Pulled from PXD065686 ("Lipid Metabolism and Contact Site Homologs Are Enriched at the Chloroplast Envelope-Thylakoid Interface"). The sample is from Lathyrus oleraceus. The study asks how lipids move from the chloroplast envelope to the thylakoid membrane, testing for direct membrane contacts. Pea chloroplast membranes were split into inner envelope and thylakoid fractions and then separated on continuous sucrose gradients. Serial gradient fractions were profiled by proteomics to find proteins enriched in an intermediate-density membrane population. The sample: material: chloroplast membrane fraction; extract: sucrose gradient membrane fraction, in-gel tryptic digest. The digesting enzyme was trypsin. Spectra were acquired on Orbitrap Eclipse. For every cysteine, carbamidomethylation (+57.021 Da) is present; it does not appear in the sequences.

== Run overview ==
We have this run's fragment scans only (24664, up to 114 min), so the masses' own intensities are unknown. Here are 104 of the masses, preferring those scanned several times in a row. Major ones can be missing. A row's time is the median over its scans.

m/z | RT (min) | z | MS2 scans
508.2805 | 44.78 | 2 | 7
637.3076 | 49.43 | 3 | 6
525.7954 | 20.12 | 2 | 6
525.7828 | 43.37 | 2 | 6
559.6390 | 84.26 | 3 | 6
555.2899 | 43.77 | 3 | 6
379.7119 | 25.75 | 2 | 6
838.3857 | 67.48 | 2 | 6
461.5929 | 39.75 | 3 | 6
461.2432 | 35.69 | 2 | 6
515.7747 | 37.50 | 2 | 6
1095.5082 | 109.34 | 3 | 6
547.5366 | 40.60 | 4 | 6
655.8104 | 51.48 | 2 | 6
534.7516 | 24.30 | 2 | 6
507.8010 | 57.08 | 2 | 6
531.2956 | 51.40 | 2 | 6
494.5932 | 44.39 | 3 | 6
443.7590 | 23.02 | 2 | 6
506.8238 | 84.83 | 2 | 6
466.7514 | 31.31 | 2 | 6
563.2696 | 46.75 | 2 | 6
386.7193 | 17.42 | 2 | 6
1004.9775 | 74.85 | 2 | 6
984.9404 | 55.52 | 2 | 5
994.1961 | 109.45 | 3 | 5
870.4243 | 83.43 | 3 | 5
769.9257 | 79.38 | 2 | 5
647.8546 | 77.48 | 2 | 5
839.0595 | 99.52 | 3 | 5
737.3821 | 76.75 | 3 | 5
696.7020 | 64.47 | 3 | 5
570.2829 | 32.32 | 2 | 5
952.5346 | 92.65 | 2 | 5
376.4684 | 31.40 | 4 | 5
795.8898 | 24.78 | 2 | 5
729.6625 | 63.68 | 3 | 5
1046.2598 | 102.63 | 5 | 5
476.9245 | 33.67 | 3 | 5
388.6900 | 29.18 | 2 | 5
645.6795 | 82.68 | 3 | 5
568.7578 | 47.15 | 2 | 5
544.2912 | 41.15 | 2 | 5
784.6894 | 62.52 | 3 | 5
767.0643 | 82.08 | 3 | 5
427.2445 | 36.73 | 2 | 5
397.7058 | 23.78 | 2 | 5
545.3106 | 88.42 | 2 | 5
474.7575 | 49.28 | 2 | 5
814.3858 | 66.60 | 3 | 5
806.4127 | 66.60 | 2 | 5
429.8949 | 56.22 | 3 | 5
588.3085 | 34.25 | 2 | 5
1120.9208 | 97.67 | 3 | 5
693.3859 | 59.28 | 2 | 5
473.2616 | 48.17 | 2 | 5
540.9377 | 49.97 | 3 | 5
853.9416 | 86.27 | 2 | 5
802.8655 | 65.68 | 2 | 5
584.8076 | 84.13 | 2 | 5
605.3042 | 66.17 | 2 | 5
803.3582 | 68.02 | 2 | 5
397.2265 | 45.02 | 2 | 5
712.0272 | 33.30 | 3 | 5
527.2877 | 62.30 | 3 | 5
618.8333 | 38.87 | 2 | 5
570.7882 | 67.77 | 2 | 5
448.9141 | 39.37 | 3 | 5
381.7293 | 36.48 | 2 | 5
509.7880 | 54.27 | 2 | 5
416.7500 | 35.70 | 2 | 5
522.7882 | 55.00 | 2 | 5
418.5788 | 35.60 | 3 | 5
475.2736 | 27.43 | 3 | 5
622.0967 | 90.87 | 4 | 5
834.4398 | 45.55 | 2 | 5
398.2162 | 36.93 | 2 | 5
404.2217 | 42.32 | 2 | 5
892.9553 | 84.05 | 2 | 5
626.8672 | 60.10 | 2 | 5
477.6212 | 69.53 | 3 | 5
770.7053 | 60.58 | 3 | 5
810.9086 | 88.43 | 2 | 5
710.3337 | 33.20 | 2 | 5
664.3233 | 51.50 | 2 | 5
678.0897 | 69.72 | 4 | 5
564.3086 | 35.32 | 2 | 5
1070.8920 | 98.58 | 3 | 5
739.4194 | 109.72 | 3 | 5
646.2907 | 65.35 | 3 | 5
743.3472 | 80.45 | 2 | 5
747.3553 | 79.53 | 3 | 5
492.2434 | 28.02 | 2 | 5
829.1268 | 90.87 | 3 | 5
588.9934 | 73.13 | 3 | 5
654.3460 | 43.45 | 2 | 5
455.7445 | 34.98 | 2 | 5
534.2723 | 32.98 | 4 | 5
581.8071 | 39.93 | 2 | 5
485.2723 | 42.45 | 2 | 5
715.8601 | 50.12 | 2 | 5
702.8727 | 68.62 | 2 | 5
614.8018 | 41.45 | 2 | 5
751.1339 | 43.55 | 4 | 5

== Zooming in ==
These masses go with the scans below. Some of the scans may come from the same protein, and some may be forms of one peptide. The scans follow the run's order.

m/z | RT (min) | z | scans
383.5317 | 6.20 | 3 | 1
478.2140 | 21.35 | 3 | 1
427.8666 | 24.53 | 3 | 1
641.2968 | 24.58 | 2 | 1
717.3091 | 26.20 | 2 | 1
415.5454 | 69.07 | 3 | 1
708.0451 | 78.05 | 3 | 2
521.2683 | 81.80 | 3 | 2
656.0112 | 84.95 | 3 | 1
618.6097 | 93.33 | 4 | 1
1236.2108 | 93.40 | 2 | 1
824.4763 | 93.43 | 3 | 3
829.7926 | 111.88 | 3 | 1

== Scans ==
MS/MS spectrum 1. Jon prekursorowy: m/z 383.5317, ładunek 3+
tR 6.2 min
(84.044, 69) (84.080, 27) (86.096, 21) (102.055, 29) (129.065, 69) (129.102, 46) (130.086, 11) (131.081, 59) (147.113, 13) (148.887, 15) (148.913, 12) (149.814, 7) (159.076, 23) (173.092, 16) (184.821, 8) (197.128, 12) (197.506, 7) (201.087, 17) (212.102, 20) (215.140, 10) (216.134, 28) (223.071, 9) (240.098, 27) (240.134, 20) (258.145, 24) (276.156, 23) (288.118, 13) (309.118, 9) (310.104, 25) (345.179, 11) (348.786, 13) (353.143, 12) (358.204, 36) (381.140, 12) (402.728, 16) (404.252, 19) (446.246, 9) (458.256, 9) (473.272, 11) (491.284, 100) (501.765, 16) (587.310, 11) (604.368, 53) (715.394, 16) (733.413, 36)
Annotation:
- 147.11: y1
- 276.16: y2
- 404.25: y3
- 491.28: y4
- 604.37: y5
- 733.41: y6
- 402.73: y7^2+
- 446.25: y8^2+
- 129.10: y1-H2O
- 130.09: y1-NH3
- 258.15: y2-H2O
- 473.27: y4-H2O
- 715.39: y6-H2O
- 358.20: y6-H2O^2+
- 501.77: y9-NH3^2+
- 240.10: b2-H2O
- 102.06: a1
- 131.08: int. SA-CO
- 159.08: int. SA
- 173.09: int. AE-CO
- 201.09: int. AE
- 216.13: int. SK
- 288.12: int. SAE
- 345.18: int. SKE
- 84.04: E-H2O immonium
- 84.08: K-NH3 immonium
- 86.10: L/I immonium
Rank 1: EQSAEISKEK (prob. 0.99)
Protein: Translocon at the outer membrane of chloroplasts 64 (TOC64, Q9MUK5)

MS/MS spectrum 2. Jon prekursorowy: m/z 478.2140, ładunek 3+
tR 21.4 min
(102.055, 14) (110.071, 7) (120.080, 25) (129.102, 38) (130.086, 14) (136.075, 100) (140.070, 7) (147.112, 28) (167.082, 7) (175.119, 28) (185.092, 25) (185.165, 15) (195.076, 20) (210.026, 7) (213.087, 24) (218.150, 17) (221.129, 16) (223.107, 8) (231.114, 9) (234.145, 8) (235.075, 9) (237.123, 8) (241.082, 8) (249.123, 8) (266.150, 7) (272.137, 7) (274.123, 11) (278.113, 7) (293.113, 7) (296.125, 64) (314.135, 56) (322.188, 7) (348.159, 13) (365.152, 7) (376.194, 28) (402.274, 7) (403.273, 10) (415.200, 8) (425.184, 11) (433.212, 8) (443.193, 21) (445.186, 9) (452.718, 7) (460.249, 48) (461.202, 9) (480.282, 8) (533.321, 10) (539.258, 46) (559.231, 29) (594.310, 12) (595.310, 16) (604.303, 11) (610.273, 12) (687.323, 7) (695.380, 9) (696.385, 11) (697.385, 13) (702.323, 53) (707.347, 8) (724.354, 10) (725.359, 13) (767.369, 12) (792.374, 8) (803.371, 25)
Annotation:
- 175.12: y1
- 376.19: y3
- 539.26: y4
- 702.32: y5
- 803.37: y6
- 274.12: b2
- 445.19: b4
- 559.23: b5
- 272.14: y2-NH3
- 136.08: Y immonium
Rank 1: LCGNNATYYSNR (prob. 0.99)
Protein: Translocon at the outer membrane of chloroplasts 64 (TOC64, Q9MUK5)

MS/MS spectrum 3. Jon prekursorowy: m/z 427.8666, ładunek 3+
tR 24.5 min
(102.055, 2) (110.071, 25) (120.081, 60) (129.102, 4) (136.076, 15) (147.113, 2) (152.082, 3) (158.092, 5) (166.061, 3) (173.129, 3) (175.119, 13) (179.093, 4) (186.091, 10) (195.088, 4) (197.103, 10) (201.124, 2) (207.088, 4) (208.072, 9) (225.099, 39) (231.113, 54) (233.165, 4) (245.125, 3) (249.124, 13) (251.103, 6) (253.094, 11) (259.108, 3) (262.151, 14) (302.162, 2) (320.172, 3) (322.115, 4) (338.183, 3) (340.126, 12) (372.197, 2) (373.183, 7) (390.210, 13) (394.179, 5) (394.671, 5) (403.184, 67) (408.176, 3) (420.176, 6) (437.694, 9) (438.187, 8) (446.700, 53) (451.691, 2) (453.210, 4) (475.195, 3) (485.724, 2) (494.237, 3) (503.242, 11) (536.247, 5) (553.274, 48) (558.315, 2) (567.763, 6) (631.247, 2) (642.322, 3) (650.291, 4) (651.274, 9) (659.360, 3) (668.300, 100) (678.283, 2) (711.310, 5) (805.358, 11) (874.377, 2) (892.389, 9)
Annotation:
- 175.12: y1
- 262.15: y2
- 553.27: y4
- 668.30: y5
- 805.36: y6
- 403.18: y6^2+
- 503.24: y8^2+
- 892.39: b7
- 446.70: b7^2+
- 158.09: y1-NH3
- 245.13: y2-NH3
- 372.20: y3-H2O
- 373.18: y3-NH3
- 536.25: y4-NH3
- 650.29: y5-H2O
- 651.27: y5-NH3
- 394.18: y6-H2O^2+
- 394.67: y6-NH3^2+
- 438.19: y7-NH3^2+
- 494.24: y8-H2O^2+
- 259.11: b2-H2O
- 711.31: b6-H2O
- 874.38: b7-H2O
- 437.69: b7-H2O^2+
- 102.06: a1
- 249.12: a2
- 173.13: int. LS-CO
- 197.10: int. SH-CO
- 201.12: int. LS
- 207.09: int. SH-H2O
- 225.10: int. SH
- 253.09: int. HD
- 320.17: int. LSH-H2O
- 322.12: int. SHD-H2O
- 338.18: int. LSH
- 340.13: int. SHD
- 453.21: int. LSHD
- 110.07: H immonium
- 120.08: F immonium
- 136.08: Y immonium
Rank 1: EFLSHDYQSR (prob. 0.99)
Protein: Translocon at the outer membrane of chloroplasts 64 (TOC64, Q9MUK5)

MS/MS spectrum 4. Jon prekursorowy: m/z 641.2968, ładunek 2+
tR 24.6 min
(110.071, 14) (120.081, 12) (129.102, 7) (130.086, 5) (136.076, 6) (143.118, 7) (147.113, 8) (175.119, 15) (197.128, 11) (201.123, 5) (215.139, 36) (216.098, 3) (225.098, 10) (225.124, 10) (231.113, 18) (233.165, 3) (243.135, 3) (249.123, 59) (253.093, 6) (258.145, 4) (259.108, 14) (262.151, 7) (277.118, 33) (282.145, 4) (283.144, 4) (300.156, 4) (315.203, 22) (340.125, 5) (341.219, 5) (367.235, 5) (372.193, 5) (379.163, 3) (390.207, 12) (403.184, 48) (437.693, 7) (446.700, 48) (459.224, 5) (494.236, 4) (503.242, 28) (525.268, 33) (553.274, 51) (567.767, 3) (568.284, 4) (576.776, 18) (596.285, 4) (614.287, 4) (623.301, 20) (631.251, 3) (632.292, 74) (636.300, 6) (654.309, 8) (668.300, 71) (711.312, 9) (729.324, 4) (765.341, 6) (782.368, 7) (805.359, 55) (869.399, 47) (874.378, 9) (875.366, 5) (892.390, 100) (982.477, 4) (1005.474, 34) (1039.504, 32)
The same neutral mass as scan 3, in a different charge state and at about the same time. Shared peaks include scan 3's b7^2+, y1, y2, y4, y5, y6, y6^2+ and y8^2+.
Annotation:
- 175.12: y1
- 262.15: y2
- 553.27: y4
- 668.30: y5
- 805.36: y6
- 403.18: y6^2+
- 1005.47: y8
- 503.24: y8^2+
- 576.78: y9^2+
- 277.12: b2
- 390.21: b3
- 729.32: b6
- 892.39: b7
- 446.70: b7^2+
- 875.37: y7-NH3
- 494.24: y8-H2O^2+
- 567.77: y9-H2O^2+
- 259.11: b2-H2O
- 372.19: b3-H2O
- 459.22: b4-H2O
- 596.29: b5-H2O
- 711.31: b6-H2O
- 874.38: b7-H2O
- 437.69: b7-H2O^2+
- 249.12: a2
- 632.29: prec-H2O^2+
- 201.12: int. LS
- 216.10: int. QS
- 225.10: int. SH
- 253.09: int. HD
- 340.13: int. SHD
- 379.16: int. YQS
- 110.07: H immonium
- 120.08: F immonium
- 136.08: Y immonium
Rank 1: EFLSHDYQSR (prob. 0.99)
Protein: Translocon at the outer membrane of chloroplasts 64 (TOC64, Q9MUK5)

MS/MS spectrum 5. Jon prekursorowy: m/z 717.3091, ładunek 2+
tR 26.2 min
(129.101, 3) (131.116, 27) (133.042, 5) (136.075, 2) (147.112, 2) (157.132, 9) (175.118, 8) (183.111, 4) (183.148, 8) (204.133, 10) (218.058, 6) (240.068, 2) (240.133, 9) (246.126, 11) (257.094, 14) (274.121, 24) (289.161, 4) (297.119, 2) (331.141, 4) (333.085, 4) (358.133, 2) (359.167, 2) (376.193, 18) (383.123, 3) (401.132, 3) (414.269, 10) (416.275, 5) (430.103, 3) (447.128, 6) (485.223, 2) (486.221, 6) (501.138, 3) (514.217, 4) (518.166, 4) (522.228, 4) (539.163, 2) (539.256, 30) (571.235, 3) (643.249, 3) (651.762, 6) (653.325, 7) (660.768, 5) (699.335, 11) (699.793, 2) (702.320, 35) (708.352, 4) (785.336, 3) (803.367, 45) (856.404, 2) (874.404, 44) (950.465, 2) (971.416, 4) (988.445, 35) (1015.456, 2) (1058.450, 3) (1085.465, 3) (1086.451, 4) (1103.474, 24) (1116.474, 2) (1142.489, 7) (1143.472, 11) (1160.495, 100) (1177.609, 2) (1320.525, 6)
Relative to scan 2, this peptide measures about 0.98 Da heavier. Shared peaks include scan 2's b2, y1, y3, y4, y5 and y6.
Annotation:
- 175.12: y1
- 289.16: y2
- 376.19: y3
- 539.26: y4
- 702.32: y5
- 803.37: y6
- 874.40: y7
- 988.45: y8
- 1103.47: y9
- 1160.50: y10
- 1320.53: y11
- 660.77: y11^2+
- 274.12: b2
- 331.14: b3
- 359.17: y3-NH3
- 522.23: y4-NH3
- 971.42: y8-NH3
- 1085.47: y9-H2O
- 1086.45: y9-NH3
- 1142.49: y10-H2O
- 1143.47: y10-NH3
- 651.76: y11-H2O^2+
- 246.13: a2
- 218.06: int. CG
- 333.09: int. CGN[+0.9840]
- 358.13: int. GN[+0.9840]NA
- 447.13: int. CGN[+0.9840]N
- 133.04: C(cam) immonium
- 136.08: Y immonium
Rank 1: LCGN[+0.9840]NATYYSNR (prob. 0.98)
Protein: Translocon at the outer membrane of chloroplasts 64 (TOC64, Q9MUK5)

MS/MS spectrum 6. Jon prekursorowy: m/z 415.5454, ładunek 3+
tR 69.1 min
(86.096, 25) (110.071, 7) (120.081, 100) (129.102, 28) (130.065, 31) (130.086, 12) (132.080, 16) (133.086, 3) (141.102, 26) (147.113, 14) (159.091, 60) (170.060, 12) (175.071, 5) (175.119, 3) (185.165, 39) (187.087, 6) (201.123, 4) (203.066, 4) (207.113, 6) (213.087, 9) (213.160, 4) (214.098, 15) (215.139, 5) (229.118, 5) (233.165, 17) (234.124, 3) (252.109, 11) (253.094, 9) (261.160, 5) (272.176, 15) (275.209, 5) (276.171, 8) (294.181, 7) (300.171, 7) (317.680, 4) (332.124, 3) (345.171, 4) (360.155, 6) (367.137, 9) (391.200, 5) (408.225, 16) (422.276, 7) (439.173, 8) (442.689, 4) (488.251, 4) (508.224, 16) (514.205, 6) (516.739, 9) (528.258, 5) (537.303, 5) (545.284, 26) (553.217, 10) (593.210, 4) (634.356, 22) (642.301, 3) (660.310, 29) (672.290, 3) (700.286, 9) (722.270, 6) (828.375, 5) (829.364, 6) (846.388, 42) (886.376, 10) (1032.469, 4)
Annotation:
- 147.11: y1
- 294.18: y2
- 408.23: y3
- 545.28: y4
- 660.31: y5
- 846.39: y6
- 1032.47: y7
- 516.74: y7^2+
- 213.16: b2
- 129.10: y1-H2O
- 130.09: y1-NH3
- 276.17: y2-H2O
- 391.20: y3-NH3
- 528.26: y4-NH3
- 642.30: y5-H2O
- 828.38: y6-H2O
- 829.36: y6-NH3
- 508.22: y7-NH3^2+
- 185.17: a2
- 252.11: int. HN
- 253.09: int. DH
- 272.18: int. LW-CO
- 300.17: int. LW
- 367.14: int. DHN
- 439.17: int. WDH
- 514.21: int. DHNF
- 553.22: int. WDHN
- 86.10: L/I immonium
- 110.07: H immonium
- 120.08: F immonium
- 159.09: W immonium
Rank 1: VLWWDHNFK (prob. 0.99)
Protein: Water stress and hypersensitive response domain-containing protein (KIW84_074402, A0A9D5A0G8)

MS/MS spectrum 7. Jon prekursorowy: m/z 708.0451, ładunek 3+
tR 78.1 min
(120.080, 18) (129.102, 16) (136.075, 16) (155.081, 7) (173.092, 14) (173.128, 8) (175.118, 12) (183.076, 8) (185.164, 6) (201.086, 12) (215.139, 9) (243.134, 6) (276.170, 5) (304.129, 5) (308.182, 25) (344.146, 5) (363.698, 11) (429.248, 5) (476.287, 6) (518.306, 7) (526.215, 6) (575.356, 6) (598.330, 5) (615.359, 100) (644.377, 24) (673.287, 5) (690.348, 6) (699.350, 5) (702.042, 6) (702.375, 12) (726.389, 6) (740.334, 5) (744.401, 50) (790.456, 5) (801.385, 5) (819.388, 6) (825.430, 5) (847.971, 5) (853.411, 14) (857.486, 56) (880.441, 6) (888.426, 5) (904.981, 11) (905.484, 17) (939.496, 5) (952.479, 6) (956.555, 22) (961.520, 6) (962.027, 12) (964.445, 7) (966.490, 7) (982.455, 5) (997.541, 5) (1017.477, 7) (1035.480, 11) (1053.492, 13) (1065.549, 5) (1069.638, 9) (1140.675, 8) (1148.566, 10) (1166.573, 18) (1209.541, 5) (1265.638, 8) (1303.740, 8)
Annotation:
- 175.12: y1
- 518.31: y4
- 615.36: y5
- 308.18: y5^2+
- 744.40: y6
- 857.49: y7
- 429.25: y7^2+
- 956.56: y8
- 1069.64: y9
- 1140.68: y10
- 1303.74: y11
- 904.98: y15^2+
- 961.52: y16^2+
- 201.09: b2
- 819.39: b7
- 982.46: b8
- 1053.49: b9
- 1166.57: b10
- 1265.64: b11
- 598.33: y5-NH3
- 726.39: y6-H2O
- 363.70: y6-H2O^2+
- 183.08: b2-H2O
- 526.22: b5-H2O
- 673.29: b6-H2O
- 801.39: b7-H2O
- 964.45: b8-H2O
- 1035.48: b9-H2O
- 1148.57: b10-H2O
- 173.09: a2
- 702.04: prec-H2O^3+
- 702.38: prec-NH3^3+
- 215.14: int. LE-CO
- 243.13: int. LE
- 276.17: int. FK
- 344.15: int. IDD
- 476.29: int. KYAL
- 120.08: F immonium
- 136.08: Y immonium
- 905.48: y15^2+ isotope
- 962.03: y16^2+ isotope
Rank 1: EAIDDFKYALVLEPTNKR (prob. 0.99)
Protein: Translocon at the outer membrane of chloroplasts 64 (TOC64, Q9MUK5)

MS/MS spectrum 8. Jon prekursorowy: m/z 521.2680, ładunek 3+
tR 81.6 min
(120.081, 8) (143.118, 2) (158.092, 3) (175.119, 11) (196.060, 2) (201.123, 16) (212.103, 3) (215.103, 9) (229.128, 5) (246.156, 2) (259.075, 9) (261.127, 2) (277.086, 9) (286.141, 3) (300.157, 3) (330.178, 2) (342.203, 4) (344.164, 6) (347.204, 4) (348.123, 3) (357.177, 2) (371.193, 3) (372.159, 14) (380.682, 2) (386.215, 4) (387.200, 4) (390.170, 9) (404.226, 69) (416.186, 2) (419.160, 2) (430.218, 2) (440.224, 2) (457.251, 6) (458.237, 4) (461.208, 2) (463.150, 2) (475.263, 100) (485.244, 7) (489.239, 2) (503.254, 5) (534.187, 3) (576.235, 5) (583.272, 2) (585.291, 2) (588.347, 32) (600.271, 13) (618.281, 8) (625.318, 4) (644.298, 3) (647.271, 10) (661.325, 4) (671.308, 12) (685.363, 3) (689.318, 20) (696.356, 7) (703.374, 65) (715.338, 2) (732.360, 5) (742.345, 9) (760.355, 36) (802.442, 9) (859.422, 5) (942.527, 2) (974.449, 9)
Annotation:
- 175.12: y1
- 246.16: y2
- 347.20: y3
- 404.23: y4
- 475.26: y5
- 588.35: y6
- 703.37: y7
- 802.44: y8
- 277.09: b2
- 390.17: b3
- 503.25: b4
- 618.28: b5
- 689.32: b6
- 760.36: b7
- 859.42: b8
- 974.45: b9
- 158.09: y1-NH3
- 229.13: y2-NH3
- 330.18: y3-NH3
- 386.22: y4-H2O
- 387.20: y4-NH3
- 457.25: y5-H2O
- 458.24: y5-NH3
- 685.36: y7-H2O
- 259.08: b2-H2O
- 372.16: b3-H2O
- 485.24: b4-H2O
- 600.27: b5-H2O
- 625.32: b6-CH4SO
- 671.31: b6-H2O
- 696.36: b7-CH4SO
- 742.35: b7-H2O
- 661.33: a6
- 732.36: a7
- 215.10: int. VD
- 261.13: int. M[+15.9949]I
- 286.14: int. AVD
- 300.16: int. LDA
- 342.20: int. ILD
- 357.18: int. DAAV
- 371.19: int. LDAA
- 489.24: int. M[+15.9949]ILD
Rank 1: EM[+15.9949]ILDAAVDIAGTAR (prob. 0.99)
Protein: Water stress and hypersensitive response domain-containing protein (KIW84_074402, A0A9D5A0G8)

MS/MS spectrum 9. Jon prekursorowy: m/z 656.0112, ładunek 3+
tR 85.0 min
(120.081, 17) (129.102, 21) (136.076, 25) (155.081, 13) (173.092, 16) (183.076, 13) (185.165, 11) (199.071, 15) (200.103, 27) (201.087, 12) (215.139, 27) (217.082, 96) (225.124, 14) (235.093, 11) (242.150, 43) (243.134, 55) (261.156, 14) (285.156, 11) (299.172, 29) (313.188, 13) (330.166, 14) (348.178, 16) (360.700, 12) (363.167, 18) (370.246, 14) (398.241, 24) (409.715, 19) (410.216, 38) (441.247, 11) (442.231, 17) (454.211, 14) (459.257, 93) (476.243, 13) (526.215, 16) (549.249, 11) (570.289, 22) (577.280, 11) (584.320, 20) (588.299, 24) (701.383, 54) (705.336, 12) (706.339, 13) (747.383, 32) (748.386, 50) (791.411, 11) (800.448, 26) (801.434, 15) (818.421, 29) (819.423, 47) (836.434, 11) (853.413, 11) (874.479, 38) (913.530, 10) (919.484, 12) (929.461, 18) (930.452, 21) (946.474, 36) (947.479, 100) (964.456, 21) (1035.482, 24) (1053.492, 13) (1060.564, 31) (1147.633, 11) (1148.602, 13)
Relative to scan 7, the neutral mass is about 156.10 Da lighter. Shared peaks include scan 7's b2 and b9. Moved by the same mass: scan 7's y5 to 459.26 (y4 here), y6 to 588.30 (y5 here), y7 to 701.38 (y6 here), y8 to 800.45 (y7 here), y9 to 913.53 (y8 here).
Annotation:
- 261.16: y2
- 459.26: y4
- 588.30: y5
- 701.38: y6
- 800.45: y7
- 913.53: y8
- 1147.63: y10
- 201.09: b2
- 1053.49: b9
- 129.10: y1-H2O
- 441.25: y4-H2O
- 442.23: y4-NH3
- 570.29: y5-H2O
- 818.42: y14-NH3^2+
- 183.08: b2-H2O
- 526.22: b5-H2O
- 1035.48: b9-H2O
- 173.09: a2
- 120.08: F immonium
- 136.08: Y immonium
Rank 1: EAIDDFKYALVLEPTNK (prob. 0.99)
Protein: Translocon at the outer membrane of chloroplasts 64 (TOC64, Q9MUK5)

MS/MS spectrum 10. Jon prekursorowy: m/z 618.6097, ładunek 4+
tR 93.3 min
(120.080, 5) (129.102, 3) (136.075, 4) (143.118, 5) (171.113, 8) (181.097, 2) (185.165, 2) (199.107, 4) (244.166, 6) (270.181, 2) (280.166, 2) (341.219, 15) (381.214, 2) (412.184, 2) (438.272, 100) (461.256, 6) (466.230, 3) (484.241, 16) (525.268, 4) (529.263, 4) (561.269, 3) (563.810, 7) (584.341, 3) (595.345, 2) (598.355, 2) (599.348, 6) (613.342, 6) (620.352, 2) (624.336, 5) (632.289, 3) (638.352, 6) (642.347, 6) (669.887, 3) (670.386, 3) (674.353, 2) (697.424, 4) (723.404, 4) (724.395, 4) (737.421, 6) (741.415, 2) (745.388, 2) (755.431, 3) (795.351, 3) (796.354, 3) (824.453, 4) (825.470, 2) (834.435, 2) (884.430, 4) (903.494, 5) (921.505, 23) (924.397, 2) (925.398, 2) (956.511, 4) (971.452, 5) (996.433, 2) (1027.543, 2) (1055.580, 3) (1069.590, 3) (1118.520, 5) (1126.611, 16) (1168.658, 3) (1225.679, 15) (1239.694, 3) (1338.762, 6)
Annotation:
- 244.17: y2
- 341.22: y3
- 438.27: y4
- 624.34: y6
- 723.40: y7
- 824.45: y8
- 921.51: y9
- 461.26: y9^2+
- 171.11: b2
- 270.18: b3
- 584.34: b6
- 697.42: b7
- 1069.59: b10
- 1126.61: b11
- 563.81: b11^2+
- 1225.68: b12
- 613.34: b12^2+
- 1338.76: b13
- 669.89: b13^2+
- 129.10: y1-H2O
- 903.49: y9-H2O
- 143.12: a2
- 181.10: int. PT-H2O
- 199.11: int. PT
- 484.24: int. PTVAD
- 670.39: b13^2+ isotope
Rank 1: VAVNSLLKDEGVLVIPTVADPPPK (prob. 0.99)
Protein: Translocon at the outer membrane of chloroplasts 64 (TOC64, Q9MUK5)
Likely also present: LPGEQIVFSCETLFSK, charge 3, m/z 618.98; its peaks: y3 381.21, b5 525.27, y5 595.35, b6 638.35, b7 737.42, y8 971.45, y9 1118.52

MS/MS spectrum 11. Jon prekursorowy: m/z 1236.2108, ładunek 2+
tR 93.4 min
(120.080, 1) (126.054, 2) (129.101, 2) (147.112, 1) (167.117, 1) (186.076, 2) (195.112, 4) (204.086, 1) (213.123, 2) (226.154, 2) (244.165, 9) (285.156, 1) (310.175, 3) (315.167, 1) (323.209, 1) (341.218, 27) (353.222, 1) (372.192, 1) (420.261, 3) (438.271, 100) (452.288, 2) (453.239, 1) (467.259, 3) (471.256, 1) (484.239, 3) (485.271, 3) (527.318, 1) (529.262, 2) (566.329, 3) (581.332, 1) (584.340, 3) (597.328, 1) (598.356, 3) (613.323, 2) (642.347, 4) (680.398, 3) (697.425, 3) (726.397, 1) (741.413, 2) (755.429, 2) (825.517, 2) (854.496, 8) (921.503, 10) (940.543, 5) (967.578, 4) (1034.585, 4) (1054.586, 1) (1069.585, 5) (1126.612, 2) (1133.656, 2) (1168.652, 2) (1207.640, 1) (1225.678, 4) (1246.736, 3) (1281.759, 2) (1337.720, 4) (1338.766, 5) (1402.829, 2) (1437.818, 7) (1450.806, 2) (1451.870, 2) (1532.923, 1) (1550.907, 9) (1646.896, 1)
The same neutral mass as scan 10, in a different charge state and at about the same time. Shared peaks include scan 10's b10, b11, b12, b13, y2, y3, y4 and y9.
Annotation:
- 147.11: y1
- 244.17: y2
- 341.22: y3
- 438.27: y4
- 921.50: y9
- 1034.59: y10
- 1133.66: y11
- 1246.74: y12
- 1402.83: y14
- 1646.90: y16
- 471.26: b5
- 584.34: b6
- 697.43: b7
- 825.52: b8
- 940.54: b9
- 1069.59: b10
- 1126.61: b11
- 1225.68: b12
- 1338.77: b13
- 1437.82: b14
- 1550.91: b15
- 129.10: y1-H2O
- 226.15: y2-H2O
- 323.21: y3-H2O
- 420.26: y4-H2O
- 566.33: b6-H2O
- 680.40: b7-NH3
- 167.12: int. PP-CO
- 195.11: int. PP
- 285.16: int. AVN
- 315.17: int. NSL
- 484.24: int. PTVAD
Rank 1: VAVNSLLKDEGVLVIPTVADPPPK (prob. 0.99)
Protein: Translocon at the outer membrane of chloroplasts 64 (TOC64, Q9MUK5)

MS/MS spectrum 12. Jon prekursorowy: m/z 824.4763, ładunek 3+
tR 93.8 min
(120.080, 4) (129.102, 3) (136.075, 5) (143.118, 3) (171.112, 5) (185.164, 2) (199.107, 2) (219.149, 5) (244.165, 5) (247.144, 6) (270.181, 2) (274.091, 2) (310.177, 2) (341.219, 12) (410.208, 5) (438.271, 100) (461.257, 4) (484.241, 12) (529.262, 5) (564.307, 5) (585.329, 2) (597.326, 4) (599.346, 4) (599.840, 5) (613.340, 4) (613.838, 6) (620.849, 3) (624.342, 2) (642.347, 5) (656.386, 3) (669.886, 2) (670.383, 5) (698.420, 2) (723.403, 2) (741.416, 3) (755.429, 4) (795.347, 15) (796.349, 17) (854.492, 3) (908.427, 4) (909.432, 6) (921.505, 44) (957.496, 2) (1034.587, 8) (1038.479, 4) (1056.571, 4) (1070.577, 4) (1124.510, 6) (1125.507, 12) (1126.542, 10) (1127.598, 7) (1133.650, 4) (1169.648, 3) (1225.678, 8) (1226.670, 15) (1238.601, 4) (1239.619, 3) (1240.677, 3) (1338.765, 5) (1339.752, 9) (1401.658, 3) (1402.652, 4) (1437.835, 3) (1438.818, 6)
The same neutral mass as scan 11, in a different charge state and at about the same time. Recurring here: that scan's b13, b14, y2, y3, y4, y9, y10 and y11.
Annotation:
- 244.17: y2
- 341.22: y3
- 438.27: y4
- 624.34: y6
- 723.40: y7
- 921.51: y9
- 461.26: y9^2+
- 1034.59: y10
- 1133.65: y11
- 171.11: b2
- 270.18: b3
- 1225.68: b12
- 613.34: b12^2+
- 1338.77: b13
- 669.89: b13^2+
- 1437.84: b14
- 129.10: y1-H2O
- 143.12: a2
- 199.11: int. PT
- 484.24: int. PTVAD
Rank 1: VAVNSLLKDEGVLVIPTVADPPPK (prob. 0.90)
Protein: Translocon at the outer membrane of chloroplasts 64 (TOC64, Q9MUK5)
Likely also present: VFYLSELPEFCSR, charge 2, m/z 823.90; its peaks: b2 247.14, b3 410.21, y6 795.35, y7 908.43, y9 1124.51

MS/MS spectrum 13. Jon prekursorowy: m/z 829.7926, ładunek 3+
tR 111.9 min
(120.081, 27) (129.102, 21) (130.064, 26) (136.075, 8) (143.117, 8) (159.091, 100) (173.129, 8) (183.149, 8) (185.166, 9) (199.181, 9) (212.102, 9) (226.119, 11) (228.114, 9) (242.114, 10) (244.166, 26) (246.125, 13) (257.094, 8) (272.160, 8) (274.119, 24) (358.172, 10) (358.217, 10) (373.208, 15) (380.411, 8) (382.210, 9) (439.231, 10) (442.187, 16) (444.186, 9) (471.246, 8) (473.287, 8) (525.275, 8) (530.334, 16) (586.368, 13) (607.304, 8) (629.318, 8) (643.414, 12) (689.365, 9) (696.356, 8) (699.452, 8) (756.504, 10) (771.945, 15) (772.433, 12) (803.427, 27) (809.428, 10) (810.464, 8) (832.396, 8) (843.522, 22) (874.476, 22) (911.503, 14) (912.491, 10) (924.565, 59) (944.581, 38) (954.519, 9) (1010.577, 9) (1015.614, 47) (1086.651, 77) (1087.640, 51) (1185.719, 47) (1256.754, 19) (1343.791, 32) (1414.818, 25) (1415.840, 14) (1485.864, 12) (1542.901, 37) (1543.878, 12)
Annotation:
- 244.17: y2
- 530.33: y5
- 643.41: y6
- 756.50: y7
- 843.52: y8
- 944.58: y9
- 1015.61: y10
- 1086.65: y11
- 1185.72: y12
- 1256.75: y13
- 1343.79: y14
- 1414.82: y15
- 1485.86: y16
- 1542.90: y17
- 771.95: y17^2+
- 274.12: b2
- 832.40: b7
- 129.10: y1-H2O
- 442.19: b3-H2O
- 246.13: a2
- 272.16: int. SAL
- 373.21: int. TSAL
- 159.09: W immonium
Rank 1: WSWTSALIGAASAVAATSILSAKPK (prob. 0.99)
Protein: Water stress and hypersensitive response domain-containing protein (KIW84_074402, A0A9D5A0G8)

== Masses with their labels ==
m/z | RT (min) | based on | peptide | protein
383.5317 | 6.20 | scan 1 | EQSAEISKEK | TOC64
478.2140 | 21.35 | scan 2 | LCGNNATYYSNR | TOC64
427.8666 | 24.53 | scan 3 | EFLSHDYQSR | TOC64
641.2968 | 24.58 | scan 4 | EFLSHDYQSR | TOC64
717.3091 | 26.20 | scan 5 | LCGN[+0.9840]NATYYSNR | TOC64
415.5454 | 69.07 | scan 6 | VLWWDHNFK | Water stress and hypersensitive response domain-containing protein (A0A9D5A0G8)
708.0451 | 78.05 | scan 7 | EAIDDFKYALVLEPTNKR | TOC64
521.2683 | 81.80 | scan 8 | EM[+15.9949]ILDAAVDIAGTAR | Water stress and hypersensitive response domain-containing protein (A0A9D5A0G8)
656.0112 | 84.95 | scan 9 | EAIDDFKYALVLEPTNK | TOC64
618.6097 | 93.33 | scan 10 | VAVNSLLKDEGVLVIPTVADPPPK | TOC64
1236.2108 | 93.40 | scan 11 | VAVNSLLKDEGVLVIPTVADPPPK | TOC64
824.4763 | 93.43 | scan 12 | VAVNSLLKDEGVLVIPTVADPPPK | TOC64
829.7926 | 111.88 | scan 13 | WSWTSALIGAASAVAATSILSAKPK | Water stress and hypersensitive response domain-containing protein (A0A9D5A0G8)

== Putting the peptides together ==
- Scans 1, 2, 3, 4, 5, 7, 9, 10, 11 and 12: 6 peptides of Translocon at the outer membrane of chloroplasts 64 (TOC64, Q9MUK5). These scans cover residues 364-387, 392-401, 474-483, 506-517 and 563-580 of its 593 residues.
- Scans 6, 8 and 13: 3 peptides of Water stress and hypersensitive response domain-containing protein (KIW84_074402, A0A9D5A0G8). These scans cover residues 64-88 and 187-210 of its 256 residues.